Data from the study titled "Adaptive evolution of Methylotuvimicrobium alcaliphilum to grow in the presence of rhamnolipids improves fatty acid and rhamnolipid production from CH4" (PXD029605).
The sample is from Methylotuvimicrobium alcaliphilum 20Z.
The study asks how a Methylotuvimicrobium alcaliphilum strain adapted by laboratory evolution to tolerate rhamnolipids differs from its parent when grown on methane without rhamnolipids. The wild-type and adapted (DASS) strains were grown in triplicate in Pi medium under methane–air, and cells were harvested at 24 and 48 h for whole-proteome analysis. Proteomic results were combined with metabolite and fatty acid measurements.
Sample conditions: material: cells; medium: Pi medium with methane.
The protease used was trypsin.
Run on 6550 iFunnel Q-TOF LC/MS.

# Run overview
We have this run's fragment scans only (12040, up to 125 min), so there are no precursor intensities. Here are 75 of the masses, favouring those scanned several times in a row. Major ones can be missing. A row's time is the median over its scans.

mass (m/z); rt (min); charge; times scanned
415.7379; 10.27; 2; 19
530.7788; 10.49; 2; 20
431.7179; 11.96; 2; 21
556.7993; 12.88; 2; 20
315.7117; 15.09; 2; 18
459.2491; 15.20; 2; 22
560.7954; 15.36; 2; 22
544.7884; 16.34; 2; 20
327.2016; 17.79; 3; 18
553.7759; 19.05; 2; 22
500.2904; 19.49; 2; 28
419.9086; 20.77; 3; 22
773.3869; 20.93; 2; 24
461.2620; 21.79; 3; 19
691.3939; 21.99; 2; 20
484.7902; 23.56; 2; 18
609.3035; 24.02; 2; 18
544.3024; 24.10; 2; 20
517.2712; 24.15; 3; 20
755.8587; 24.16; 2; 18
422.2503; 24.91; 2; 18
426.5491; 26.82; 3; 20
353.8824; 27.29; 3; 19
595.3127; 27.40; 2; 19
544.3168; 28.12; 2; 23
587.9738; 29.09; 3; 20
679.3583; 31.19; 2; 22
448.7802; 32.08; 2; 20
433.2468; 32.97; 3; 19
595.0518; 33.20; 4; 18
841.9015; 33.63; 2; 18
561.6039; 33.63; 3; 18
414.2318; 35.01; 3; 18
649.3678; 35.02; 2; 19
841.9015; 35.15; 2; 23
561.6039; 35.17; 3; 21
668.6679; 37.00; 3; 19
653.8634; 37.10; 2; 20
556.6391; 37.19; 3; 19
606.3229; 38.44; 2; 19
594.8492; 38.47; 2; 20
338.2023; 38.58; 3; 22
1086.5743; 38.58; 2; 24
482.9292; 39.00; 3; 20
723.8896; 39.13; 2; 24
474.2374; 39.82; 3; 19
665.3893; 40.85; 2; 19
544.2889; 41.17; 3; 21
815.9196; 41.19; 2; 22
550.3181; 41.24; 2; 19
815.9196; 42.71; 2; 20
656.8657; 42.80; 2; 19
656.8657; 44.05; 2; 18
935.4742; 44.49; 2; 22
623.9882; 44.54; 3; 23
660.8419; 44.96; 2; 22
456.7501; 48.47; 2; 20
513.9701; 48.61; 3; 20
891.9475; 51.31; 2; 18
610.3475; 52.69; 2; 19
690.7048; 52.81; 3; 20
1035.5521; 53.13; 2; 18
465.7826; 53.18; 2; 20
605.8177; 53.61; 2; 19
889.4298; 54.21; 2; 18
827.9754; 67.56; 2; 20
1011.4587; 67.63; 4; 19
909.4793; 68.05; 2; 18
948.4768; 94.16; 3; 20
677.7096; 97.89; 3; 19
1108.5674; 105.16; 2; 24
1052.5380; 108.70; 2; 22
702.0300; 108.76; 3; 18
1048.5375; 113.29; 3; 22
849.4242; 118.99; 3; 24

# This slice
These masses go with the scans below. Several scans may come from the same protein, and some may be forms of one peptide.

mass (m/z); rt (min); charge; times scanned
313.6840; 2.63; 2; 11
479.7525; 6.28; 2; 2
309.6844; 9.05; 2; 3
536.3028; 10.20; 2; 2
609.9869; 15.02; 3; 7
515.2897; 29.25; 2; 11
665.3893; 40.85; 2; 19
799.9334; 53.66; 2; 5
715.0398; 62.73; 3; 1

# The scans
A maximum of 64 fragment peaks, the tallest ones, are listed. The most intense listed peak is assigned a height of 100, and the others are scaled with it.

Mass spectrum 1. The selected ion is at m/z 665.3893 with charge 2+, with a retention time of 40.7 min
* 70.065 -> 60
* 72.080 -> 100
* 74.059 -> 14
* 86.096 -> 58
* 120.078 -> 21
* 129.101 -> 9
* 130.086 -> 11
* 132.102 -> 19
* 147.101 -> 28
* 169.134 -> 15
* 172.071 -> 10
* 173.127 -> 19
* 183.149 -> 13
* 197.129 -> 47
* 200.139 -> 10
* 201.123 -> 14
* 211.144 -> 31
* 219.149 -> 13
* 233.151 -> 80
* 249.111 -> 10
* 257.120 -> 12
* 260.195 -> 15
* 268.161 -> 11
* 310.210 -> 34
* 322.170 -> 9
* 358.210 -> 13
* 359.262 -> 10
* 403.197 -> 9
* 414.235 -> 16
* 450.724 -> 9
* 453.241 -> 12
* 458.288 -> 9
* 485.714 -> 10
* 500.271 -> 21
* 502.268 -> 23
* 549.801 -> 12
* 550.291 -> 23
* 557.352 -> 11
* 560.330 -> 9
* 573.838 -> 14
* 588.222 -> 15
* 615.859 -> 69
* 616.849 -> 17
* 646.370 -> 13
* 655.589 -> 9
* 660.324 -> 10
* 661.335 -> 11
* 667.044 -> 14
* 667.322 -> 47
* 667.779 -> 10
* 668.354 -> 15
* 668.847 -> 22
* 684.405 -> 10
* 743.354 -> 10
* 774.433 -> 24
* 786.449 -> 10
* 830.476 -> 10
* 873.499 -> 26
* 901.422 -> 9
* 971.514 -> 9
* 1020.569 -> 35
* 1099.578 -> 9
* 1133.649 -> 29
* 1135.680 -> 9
Labelled peaks:
- y2, 260.195
- y3, 359.262
- y6, 646.370
- y7, 774.433
- y8, 873.499
- y9, 1020.569
- y10, 1133.649
- y11^2, 615.859
- b2, 197.129
- b3, 310.210
- b6, 684.405
- b9, 971.514
- y1-H2O, 129.101
- y1-NH3, 130.086
- y9-NH3^2, 502.268
- a2, 169.134
- int PL-CO, 183.149
- int PL, 211.144
- int PLF, 358.210
- imm(P), 70.065
- imm(V), 72.080
- imm(T), 74.059
- imm(L/I), 86.096
- imm(F), 120.078
Sequence: VPLFVQTGEVIK
Probability: 99%
Could also be: nothing close

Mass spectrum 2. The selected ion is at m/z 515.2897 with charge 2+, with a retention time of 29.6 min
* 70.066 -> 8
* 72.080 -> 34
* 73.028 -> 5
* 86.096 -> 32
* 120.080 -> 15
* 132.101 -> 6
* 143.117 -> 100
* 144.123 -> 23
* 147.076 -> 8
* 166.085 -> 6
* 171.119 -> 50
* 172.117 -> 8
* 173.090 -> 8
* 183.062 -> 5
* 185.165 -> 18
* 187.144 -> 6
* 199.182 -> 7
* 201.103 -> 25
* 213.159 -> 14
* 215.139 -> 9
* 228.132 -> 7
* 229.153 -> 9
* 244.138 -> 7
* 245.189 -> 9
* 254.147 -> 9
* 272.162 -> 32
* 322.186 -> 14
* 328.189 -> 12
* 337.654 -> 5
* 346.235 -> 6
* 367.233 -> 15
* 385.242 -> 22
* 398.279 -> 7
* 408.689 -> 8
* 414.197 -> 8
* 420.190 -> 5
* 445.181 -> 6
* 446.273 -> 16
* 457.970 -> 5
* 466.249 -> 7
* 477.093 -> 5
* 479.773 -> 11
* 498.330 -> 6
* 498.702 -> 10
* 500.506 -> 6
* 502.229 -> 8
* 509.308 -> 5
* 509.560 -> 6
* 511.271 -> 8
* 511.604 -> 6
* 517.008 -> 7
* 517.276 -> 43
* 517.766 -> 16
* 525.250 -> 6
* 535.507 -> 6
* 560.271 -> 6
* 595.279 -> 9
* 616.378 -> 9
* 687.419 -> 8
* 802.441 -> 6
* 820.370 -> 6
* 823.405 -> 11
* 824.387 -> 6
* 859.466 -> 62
Labelled peaks:
- y3, 446.273
- y5, 616.378
- y6, 687.419
- y7, 802.441
- y8, 859.466
- y9^2, 479.773
- b3, 228.132
- b5, 414.197
- a2, 143.117
- imm(V), 72.080
- imm(L/I), 86.096
Sequence: AVGDAGLWLK
Probability: 99%
Could also be: nothing close

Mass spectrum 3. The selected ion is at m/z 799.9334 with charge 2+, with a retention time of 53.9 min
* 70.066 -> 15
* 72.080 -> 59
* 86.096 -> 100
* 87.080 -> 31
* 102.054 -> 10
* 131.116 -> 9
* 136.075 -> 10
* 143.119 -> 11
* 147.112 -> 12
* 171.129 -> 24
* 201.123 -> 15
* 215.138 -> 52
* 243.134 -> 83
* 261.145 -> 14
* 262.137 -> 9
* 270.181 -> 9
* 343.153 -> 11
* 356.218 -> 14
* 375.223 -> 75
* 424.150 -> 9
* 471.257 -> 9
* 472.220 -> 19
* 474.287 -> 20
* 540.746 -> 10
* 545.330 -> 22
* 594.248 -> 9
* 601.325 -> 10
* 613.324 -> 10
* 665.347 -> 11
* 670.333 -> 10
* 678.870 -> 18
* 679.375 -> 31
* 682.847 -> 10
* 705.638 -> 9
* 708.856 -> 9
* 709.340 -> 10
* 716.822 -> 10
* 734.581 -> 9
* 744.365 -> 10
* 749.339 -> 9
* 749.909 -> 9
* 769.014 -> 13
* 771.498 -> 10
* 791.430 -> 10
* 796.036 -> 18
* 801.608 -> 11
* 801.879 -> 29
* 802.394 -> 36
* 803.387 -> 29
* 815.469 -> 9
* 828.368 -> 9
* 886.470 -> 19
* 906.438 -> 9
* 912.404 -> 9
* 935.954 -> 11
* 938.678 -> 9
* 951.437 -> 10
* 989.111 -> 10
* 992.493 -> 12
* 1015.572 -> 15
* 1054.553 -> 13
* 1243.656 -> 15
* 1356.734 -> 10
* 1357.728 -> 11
Labelled peaks:
- y1, 147.112
- y2, 262.137
- y3, 375.223
- y4, 474.287
- y5, 545.330
- y7, 771.498
- y11, 1243.656
- y12, 1356.734
- y12^2, 678.870
- b2, 243.134
- b3, 356.218
- b7, 828.368
- b9, 1054.553
- y11-H2O^2, 613.324
- a2, 215.138
- prec-NH3^2, 791.430
- imm(V), 72.080
- imm(L/I), 86.096
- imm(E), 102.054
- y12 iso1, 1357.728
Sequence: IELDNDQIIAVLDK
Probability: 99%
Could also be: nothing close

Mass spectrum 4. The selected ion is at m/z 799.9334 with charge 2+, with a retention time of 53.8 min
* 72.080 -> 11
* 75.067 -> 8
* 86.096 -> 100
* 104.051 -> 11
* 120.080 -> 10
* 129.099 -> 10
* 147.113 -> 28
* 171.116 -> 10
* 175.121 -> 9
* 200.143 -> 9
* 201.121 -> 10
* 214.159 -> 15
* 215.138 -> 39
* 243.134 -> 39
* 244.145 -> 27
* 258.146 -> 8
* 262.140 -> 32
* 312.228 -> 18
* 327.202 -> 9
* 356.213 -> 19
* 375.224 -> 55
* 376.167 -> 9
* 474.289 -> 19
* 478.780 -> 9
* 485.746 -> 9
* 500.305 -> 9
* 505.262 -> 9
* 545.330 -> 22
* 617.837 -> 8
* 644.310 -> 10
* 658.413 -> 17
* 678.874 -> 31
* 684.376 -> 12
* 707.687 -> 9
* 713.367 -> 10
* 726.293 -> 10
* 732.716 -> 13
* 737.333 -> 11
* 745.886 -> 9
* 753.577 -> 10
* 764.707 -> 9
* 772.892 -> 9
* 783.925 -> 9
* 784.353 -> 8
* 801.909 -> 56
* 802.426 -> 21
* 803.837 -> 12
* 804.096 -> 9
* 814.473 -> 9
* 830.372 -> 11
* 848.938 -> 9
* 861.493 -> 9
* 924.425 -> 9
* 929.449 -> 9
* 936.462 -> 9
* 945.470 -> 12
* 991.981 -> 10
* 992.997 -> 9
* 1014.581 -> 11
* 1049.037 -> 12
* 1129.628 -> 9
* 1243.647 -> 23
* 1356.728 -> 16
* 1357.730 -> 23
The same precursor as scan 3 and at about the same time. Shared peaks include scan 3's y1, y2, y3, y4, y5, y11, y12 and y12^2.
Labelled peaks:
- y1, 147.113
- y2, 262.140
- y3, 375.224
- y4, 474.289
- y5, 545.330
- y6, 658.413
- y9, 1014.581
- y11, 1243.647
- y12, 1356.728
- y12^2, 678.874
- b2, 243.134
- b3, 356.213
- b8-NH3, 924.425
- a2, 215.138
- imm(V), 72.080
- imm(L/I), 86.096
- y12 iso1, 1357.730
Sequence: IELDNDQIIAVLDK
Probability: 99%
Could also be: nothing close

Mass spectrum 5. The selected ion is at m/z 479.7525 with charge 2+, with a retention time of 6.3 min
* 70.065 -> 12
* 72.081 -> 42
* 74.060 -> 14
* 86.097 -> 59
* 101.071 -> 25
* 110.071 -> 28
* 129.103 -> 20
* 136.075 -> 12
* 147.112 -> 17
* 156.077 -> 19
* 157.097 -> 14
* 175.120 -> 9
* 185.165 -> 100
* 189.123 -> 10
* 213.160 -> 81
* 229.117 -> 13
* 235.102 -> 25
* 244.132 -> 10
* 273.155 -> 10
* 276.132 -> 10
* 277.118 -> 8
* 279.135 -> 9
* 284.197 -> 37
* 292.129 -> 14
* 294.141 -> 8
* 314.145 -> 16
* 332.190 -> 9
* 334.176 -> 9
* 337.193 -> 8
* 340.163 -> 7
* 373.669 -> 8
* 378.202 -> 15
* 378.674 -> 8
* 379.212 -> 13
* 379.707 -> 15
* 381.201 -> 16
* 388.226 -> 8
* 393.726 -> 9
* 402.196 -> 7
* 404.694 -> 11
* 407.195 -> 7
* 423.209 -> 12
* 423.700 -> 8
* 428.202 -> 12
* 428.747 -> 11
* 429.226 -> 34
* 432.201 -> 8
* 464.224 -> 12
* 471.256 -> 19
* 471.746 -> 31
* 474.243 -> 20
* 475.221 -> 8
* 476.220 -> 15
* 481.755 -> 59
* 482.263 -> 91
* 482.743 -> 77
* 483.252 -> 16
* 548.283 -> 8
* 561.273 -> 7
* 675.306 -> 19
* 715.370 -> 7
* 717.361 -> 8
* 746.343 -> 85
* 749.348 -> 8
Labelled peaks:
- y1, 175.120
- y4, 475.221
- y6, 675.306
- y7, 746.343
- y7^2, 373.669
- y8^2, 423.209
- b2, 213.160
- b3, 284.197
- a2, 185.165
- imm(V), 72.081
- imm(L/I), 86.097
Sequence: LVAAENADR
Probability: 90%
Could also be: nothing close

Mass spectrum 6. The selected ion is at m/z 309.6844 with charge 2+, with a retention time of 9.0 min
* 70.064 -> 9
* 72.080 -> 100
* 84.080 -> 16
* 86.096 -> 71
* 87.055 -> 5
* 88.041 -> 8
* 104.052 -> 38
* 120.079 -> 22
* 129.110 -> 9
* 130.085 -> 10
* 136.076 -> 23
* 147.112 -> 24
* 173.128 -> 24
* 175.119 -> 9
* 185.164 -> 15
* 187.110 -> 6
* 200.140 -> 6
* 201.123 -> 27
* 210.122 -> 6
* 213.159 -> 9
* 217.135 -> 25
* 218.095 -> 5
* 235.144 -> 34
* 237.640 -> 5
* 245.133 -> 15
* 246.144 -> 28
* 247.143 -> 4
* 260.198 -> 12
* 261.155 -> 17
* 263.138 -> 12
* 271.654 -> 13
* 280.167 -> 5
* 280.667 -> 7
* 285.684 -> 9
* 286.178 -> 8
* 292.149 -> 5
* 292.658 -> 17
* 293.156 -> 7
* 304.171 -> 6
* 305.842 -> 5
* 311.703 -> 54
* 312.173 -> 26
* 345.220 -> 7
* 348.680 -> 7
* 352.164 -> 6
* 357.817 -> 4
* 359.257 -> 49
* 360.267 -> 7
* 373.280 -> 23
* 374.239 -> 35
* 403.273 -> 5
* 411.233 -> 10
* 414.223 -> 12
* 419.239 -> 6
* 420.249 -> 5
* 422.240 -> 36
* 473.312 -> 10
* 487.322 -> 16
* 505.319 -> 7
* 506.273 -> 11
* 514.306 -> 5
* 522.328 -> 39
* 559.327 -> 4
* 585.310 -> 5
Labelled peaks: no ion series assigned
Sequence: unassigned

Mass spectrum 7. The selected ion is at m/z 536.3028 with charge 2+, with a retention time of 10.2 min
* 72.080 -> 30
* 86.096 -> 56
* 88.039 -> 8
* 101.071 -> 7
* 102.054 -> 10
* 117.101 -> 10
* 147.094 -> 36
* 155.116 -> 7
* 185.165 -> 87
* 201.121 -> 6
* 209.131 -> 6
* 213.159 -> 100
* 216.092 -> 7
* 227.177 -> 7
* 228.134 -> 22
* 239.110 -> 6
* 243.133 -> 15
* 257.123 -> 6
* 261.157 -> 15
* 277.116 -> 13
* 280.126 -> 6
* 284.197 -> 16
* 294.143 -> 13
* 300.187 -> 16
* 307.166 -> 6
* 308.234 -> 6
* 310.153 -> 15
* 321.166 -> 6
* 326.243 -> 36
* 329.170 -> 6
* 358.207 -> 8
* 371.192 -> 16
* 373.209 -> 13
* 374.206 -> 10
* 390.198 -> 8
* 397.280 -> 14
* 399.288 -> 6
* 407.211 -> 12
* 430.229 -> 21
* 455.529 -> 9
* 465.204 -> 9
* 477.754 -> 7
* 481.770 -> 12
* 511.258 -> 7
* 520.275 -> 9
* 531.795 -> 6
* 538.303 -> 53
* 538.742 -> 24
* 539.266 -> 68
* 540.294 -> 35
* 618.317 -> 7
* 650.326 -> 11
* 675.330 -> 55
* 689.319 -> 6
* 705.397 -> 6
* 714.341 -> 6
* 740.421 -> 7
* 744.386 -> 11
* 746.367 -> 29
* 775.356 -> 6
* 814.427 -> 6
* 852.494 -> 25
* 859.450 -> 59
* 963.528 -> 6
Labelled peaks:
- y3, 373.209
- y7, 675.330
- y8, 746.367
- y9, 859.450
- y9^2, 430.229
- b2, 213.159
- b3, 326.243
- b4, 397.280
- b3-H2O, 308.234
- a2, 185.165
- int VLA, 284.197
- imm(V), 72.080
- imm(L/I), 86.096
- imm(E), 102.054
Sequence: LVLAGGSTPEK
Probability: 99%
Could also be: nothing close

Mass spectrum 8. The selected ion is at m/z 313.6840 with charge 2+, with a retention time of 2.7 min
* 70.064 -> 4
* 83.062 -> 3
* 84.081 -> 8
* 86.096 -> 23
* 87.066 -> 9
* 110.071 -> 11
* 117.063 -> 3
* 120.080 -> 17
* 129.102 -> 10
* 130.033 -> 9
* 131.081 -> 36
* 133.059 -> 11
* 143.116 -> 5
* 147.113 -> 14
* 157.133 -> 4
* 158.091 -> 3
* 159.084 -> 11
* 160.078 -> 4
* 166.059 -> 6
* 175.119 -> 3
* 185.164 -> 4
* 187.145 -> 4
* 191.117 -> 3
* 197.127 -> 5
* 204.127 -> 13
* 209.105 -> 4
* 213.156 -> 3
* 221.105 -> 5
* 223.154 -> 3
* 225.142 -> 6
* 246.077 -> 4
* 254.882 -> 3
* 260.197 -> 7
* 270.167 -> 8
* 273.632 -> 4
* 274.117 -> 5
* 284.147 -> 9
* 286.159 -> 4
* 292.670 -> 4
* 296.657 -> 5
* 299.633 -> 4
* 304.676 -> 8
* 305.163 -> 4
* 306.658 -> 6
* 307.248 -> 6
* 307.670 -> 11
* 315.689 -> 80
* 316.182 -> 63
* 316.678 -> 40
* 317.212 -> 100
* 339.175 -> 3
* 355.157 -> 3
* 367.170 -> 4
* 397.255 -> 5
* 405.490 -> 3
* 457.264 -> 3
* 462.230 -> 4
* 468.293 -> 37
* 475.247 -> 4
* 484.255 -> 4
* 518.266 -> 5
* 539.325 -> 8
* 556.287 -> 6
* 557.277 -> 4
Labelled peaks: no ion series assigned
Sequence: no confident match

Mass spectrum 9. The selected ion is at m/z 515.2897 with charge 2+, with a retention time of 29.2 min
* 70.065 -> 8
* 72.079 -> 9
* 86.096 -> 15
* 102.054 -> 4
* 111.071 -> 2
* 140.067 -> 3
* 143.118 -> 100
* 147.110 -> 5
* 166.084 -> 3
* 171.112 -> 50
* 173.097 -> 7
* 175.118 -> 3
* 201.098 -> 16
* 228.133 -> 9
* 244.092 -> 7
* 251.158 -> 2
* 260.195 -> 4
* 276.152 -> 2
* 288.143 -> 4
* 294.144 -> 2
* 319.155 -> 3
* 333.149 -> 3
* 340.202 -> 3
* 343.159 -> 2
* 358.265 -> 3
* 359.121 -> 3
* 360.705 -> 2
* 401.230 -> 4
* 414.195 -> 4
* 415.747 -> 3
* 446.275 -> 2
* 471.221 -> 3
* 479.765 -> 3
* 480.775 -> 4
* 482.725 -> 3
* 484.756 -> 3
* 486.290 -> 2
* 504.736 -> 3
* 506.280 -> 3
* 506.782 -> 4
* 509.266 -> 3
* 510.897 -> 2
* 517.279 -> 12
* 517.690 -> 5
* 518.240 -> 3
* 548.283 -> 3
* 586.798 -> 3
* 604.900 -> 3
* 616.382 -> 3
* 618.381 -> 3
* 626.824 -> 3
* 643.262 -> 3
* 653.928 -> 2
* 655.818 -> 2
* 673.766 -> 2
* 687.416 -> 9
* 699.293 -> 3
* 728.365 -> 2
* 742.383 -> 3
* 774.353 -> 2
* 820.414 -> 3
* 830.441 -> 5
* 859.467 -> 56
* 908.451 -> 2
Same precursor as scan 2 and at about the same time. The peaks in common include scan 2's b3, b5, y3, y5, y6, y8 and y9^2.
Labelled peaks:
- y1, 147.110
- y2, 260.195
- y3, 446.275
- y5, 616.382
- y6, 687.416
- y8, 859.467
- y9^2, 479.765
- b2, 171.112
- b3, 228.133
- b4, 343.159
- b5, 414.195
- b6, 471.221
- a2, 143.118
- prec-H2O^2, 506.280
- prec-NH3^2, 506.782
- int GDA, 244.092
- imm(V), 72.079
- imm(L/I), 86.096
Sequence: AVGDAGLWLK
Probability: 99%
Could also be: nothing close

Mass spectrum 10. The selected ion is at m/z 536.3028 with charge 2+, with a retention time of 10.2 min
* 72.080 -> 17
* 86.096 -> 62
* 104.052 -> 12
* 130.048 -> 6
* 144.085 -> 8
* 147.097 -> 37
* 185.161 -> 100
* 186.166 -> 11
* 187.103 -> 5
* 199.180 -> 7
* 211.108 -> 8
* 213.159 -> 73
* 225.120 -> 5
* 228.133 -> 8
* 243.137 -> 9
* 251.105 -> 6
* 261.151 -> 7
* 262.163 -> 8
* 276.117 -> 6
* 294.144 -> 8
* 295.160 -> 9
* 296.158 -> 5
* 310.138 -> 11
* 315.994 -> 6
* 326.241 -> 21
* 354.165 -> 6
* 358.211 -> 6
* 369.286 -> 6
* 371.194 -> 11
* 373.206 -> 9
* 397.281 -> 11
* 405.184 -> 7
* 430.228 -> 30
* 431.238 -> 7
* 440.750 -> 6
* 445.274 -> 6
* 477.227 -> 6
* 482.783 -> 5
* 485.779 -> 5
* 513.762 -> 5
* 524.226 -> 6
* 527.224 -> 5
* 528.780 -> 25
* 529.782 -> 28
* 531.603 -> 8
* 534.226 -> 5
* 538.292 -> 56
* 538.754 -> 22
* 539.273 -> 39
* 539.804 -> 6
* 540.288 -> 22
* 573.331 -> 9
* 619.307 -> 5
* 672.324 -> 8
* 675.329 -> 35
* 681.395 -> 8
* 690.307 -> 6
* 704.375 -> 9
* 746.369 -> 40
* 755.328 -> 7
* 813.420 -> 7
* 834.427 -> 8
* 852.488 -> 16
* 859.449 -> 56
Same precursor as scan 7 and at about the same time. Recurring here: scan 7's b2, b3, b4, y3, y7, y8, y9 and y9^2.
Labelled peaks:
- y3, 373.206
- y7, 675.329
- y8, 746.369
- y9, 859.449
- y9^2, 430.228
- b2, 213.159
- b3, 326.241
- b4, 397.281
- b8-H2O, 681.395
- a4, 369.286
- imm(V), 72.080
- imm(L/I), 86.096
Sequence: LVLAGGSTPEK
Probability: 90%
Could also be: nothing close

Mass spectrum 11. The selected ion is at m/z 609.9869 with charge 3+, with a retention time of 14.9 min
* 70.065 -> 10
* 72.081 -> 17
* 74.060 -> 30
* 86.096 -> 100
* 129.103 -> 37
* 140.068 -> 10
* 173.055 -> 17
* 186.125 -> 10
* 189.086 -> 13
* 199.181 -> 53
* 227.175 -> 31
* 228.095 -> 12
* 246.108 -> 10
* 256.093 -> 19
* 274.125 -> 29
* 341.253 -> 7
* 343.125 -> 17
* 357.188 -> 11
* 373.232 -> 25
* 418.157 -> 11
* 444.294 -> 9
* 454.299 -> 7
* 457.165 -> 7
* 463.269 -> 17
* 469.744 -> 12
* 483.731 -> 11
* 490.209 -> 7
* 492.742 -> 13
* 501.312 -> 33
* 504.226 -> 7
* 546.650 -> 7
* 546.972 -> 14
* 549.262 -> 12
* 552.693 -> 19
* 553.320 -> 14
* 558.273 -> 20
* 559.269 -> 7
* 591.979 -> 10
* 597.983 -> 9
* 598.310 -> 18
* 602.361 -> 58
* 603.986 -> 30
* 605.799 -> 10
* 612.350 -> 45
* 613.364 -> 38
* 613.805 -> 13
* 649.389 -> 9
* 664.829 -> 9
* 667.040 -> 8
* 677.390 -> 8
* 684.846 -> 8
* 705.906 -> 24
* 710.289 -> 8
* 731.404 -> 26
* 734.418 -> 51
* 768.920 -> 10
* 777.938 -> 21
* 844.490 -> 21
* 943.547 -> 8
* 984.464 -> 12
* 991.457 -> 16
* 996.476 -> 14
Labelled peaks:
- y4, 444.294
- y5, 501.312
- y6, 602.361
- y7, 731.404
- y8, 844.490
- y9, 943.547
- y14^2, 677.390
- y15^2, 705.906
- y16^2, 734.418
- y17^2, 777.938
- b2, 173.055
- b5, 418.157
- b12, 984.464
- b12^2, 492.742
- b14^2, 613.805
- y9-H2O^2, 463.269
- y17-H2O^2, 768.920
- b3-H2O, 256.093
- b4-H2O, 343.125
- b6-H2O, 457.165
- b12-H2O^2, 483.731
- a3, 246.108
- prec-H2O^3, 603.986
- int GK, 186.125
- int TS, 189.086
- imm(P), 70.065
- imm(V), 72.081
- imm(T), 74.060
- imm(L/I), 86.096
Sequence: GDTSGGGGKPAVLETGAVVR
Probability: 99%
Could also be: nothing close

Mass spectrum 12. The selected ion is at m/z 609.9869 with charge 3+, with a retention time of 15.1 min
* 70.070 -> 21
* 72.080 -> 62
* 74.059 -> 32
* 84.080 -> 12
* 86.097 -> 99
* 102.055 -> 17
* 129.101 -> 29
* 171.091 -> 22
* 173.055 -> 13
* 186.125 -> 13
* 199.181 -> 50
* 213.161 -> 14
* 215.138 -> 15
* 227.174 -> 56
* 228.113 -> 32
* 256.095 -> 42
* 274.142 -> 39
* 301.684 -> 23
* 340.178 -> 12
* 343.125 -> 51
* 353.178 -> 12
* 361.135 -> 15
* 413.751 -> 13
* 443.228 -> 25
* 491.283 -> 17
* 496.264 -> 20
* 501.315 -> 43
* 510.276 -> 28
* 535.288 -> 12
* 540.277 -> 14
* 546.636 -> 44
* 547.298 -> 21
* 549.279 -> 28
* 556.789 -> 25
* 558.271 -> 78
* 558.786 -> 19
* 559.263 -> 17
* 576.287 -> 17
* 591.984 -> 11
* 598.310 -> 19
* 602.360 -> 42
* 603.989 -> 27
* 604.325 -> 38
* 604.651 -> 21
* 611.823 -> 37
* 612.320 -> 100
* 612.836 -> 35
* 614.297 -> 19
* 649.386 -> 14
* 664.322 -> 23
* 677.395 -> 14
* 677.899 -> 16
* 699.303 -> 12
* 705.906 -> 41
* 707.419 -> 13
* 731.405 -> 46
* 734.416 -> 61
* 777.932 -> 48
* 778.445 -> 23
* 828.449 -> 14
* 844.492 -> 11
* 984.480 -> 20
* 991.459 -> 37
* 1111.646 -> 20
The same precursor as scan 11 and at about the same time. The peaks in common include that scan's y5, y6, y7, y8, y14^2, y15^2, y16^2 and y17^2.
Labelled peaks:
- y5, 501.315
- y6, 602.360
- y6^2, 301.684
- y7, 731.405
- y8, 844.492
- y11, 1111.646
- y14^2, 677.395
- y15^2, 705.906
- y16^2, 734.416
- y17^2, 777.932
- y18^2, 828.449
- b2, 173.055
- b4, 361.135
- b12, 984.480
- b13^2, 549.279
- b15^2, 664.322
- b3-H2O, 256.095
- b4-H2O, 343.125
- b9-H2O, 699.303
- b13-H2O^2, 540.277
- prec-H2O^3, 603.989
- int GK, 186.125
- int VL, 213.161
- imm(V), 72.080
- imm(T), 74.059
- imm(K-NH3), 84.080
- imm(L/I), 86.097
- imm(E), 102.055
- prec-H2O^3 iso1, 604.325
- y14^2 iso1, 677.899
Sequence: GDTSGGGGKPAVLETGAVVR
Probability: 99%
Could also be: nothing close

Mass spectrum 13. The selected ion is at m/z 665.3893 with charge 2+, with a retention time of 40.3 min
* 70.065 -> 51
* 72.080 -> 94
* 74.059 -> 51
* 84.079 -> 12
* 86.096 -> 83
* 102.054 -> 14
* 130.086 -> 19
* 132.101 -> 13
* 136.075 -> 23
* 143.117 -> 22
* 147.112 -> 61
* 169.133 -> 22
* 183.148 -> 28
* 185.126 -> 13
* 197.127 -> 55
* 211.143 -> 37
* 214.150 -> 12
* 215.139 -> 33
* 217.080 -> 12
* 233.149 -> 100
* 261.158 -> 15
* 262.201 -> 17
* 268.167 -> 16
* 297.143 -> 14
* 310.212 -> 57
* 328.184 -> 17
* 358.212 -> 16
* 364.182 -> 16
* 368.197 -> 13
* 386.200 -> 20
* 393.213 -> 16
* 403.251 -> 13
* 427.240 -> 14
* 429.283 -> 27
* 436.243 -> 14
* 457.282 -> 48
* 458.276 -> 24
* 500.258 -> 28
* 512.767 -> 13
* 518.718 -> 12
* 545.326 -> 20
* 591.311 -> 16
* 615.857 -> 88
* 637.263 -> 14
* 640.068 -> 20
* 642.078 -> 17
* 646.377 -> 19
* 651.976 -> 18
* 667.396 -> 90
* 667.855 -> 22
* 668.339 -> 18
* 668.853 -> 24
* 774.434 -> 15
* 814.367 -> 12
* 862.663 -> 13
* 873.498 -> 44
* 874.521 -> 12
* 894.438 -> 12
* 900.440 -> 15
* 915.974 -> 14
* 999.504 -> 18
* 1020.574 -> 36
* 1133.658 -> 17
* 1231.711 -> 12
The same precursor as scan 1 and at about the same time. The peaks in common include scan 1's b2, b3, y6, y7, y8, y9, y10 and y11^2.
Labelled peaks:
- y1, 147.112
- y5, 545.326
- y6, 646.377
- y7, 774.434
- y8, 873.498
- y9, 1020.574
- y10, 1133.658
- y11^2, 615.857
- b2, 197.127
- b3, 310.212
- b4, 457.282
- y1-NH3, 130.086
- a2, 169.133
- a4, 429.283
- int PL-CO, 183.148
- int PL, 211.143
- int LF, 261.158
- int PLF, 358.212
- int VQTG, 386.200
- imm(P), 70.065
- imm(V), 72.080
- imm(T), 74.059
- imm(L/I), 86.096
- imm(E), 102.054
Sequence: VPLFVQTGEVIK
Probability: 99%
Could also be: nothing close

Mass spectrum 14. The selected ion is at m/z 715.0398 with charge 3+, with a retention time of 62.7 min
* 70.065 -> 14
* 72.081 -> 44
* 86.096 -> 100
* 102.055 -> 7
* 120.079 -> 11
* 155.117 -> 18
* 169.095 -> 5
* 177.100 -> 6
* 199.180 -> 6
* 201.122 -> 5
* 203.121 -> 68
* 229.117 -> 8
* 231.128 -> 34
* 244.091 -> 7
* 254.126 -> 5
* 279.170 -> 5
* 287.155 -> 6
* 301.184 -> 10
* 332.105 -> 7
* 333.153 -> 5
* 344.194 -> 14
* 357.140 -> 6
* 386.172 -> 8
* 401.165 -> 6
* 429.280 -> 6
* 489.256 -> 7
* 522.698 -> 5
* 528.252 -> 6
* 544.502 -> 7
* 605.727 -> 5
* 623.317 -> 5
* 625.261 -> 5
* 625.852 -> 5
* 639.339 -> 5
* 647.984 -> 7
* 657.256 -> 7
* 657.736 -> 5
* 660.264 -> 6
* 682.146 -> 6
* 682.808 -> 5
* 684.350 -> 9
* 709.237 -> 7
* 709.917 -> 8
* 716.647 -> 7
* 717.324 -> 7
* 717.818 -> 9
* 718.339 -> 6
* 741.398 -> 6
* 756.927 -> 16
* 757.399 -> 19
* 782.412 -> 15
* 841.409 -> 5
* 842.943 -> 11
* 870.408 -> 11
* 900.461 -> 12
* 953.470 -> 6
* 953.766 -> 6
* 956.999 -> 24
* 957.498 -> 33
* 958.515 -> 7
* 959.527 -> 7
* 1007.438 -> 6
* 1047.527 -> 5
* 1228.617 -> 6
Labelled peaks:
- y3, 301.184
- y4, 429.280
- y9, 1047.527
- y14^2, 756.927
- y16^2, 842.943
- y17^2, 900.461
- y18^2, 956.999
- b3, 344.194
- b9, 870.408
- a2, 203.121
- int PA, 169.095
- int LD-CO, 201.122
- int LD, 229.117
- int EN, 244.091
- int LDGD, 401.165
- imm(P), 70.065
- imm(V), 72.081
- imm(L/I), 86.096
- imm(E), 102.055
- imm(F), 120.079
- y18^2 iso1, 957.498
Sequence: VMLDGDPAAIIENEFVKPGK
Probability: 90%
Could also be: nothing close

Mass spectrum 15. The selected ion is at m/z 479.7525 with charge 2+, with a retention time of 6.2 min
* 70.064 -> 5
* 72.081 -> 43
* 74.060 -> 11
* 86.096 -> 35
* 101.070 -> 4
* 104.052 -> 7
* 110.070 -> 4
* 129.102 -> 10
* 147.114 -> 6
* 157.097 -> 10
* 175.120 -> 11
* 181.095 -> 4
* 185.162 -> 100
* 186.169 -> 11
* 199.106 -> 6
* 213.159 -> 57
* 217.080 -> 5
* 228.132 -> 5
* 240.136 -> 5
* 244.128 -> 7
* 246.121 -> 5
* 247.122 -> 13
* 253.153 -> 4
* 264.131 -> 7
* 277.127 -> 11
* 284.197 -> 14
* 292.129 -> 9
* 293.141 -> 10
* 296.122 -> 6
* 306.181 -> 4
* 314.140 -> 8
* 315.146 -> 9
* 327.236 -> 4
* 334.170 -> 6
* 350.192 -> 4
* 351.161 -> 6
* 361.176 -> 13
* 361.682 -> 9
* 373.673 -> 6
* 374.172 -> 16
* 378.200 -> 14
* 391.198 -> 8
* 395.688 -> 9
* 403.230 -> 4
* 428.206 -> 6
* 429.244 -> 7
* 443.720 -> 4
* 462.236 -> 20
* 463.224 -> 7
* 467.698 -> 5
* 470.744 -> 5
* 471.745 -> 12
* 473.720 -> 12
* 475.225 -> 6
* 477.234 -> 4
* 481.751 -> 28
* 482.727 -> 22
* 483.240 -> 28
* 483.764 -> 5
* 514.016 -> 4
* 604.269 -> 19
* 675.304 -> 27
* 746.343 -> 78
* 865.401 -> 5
Same precursor as scan 5 and at about the same time. Shared peaks include that scan's b2, b3, y1, y4, y6, y7 and y7^2.
Labelled peaks:
- y1, 175.120
- y4, 475.225
- y5, 604.269
- y6, 675.304
- y7, 746.343
- y7^2, 373.673
- b2, 213.159
- b3, 284.197
- a2, 185.162
- prec-H2O^2, 470.744
- imm(V), 72.081
- imm(L/I), 86.096
Sequence: LVAAENADR
Probability: 90%
Could also be: nothing close

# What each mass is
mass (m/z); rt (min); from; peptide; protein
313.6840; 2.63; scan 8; unknown; -
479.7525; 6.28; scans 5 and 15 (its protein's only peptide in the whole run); LVAAENADR; DUF1318 domain-containing protein (G4SU26) (rests on one peptide)
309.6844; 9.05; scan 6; unknown; -
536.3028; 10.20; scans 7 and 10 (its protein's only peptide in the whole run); LVLAGGSTPEK; pgl (rests on one peptide)
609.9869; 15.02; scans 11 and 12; GDTSGGGGKPAVLETGAVVR; efp
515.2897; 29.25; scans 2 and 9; AVGDAGLWLK; efp
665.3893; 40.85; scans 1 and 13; VPLFVQTGEVIK; efp
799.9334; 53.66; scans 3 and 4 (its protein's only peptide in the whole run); IELDNDQIIAVLDK; GatB/YqeY domain-containing protein (G4SUG8) (rests on one peptide)
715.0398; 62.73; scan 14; VMLDGDPAAIIENEFVKPGK; efp

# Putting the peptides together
- Scans 1, 2, 9, 11, 12, 13 and 14: 4 peptides of Elongation factor P (efp, G4T1W5). These scans cover residues 15-34, 99-108 and 144-175 of its 189 residues.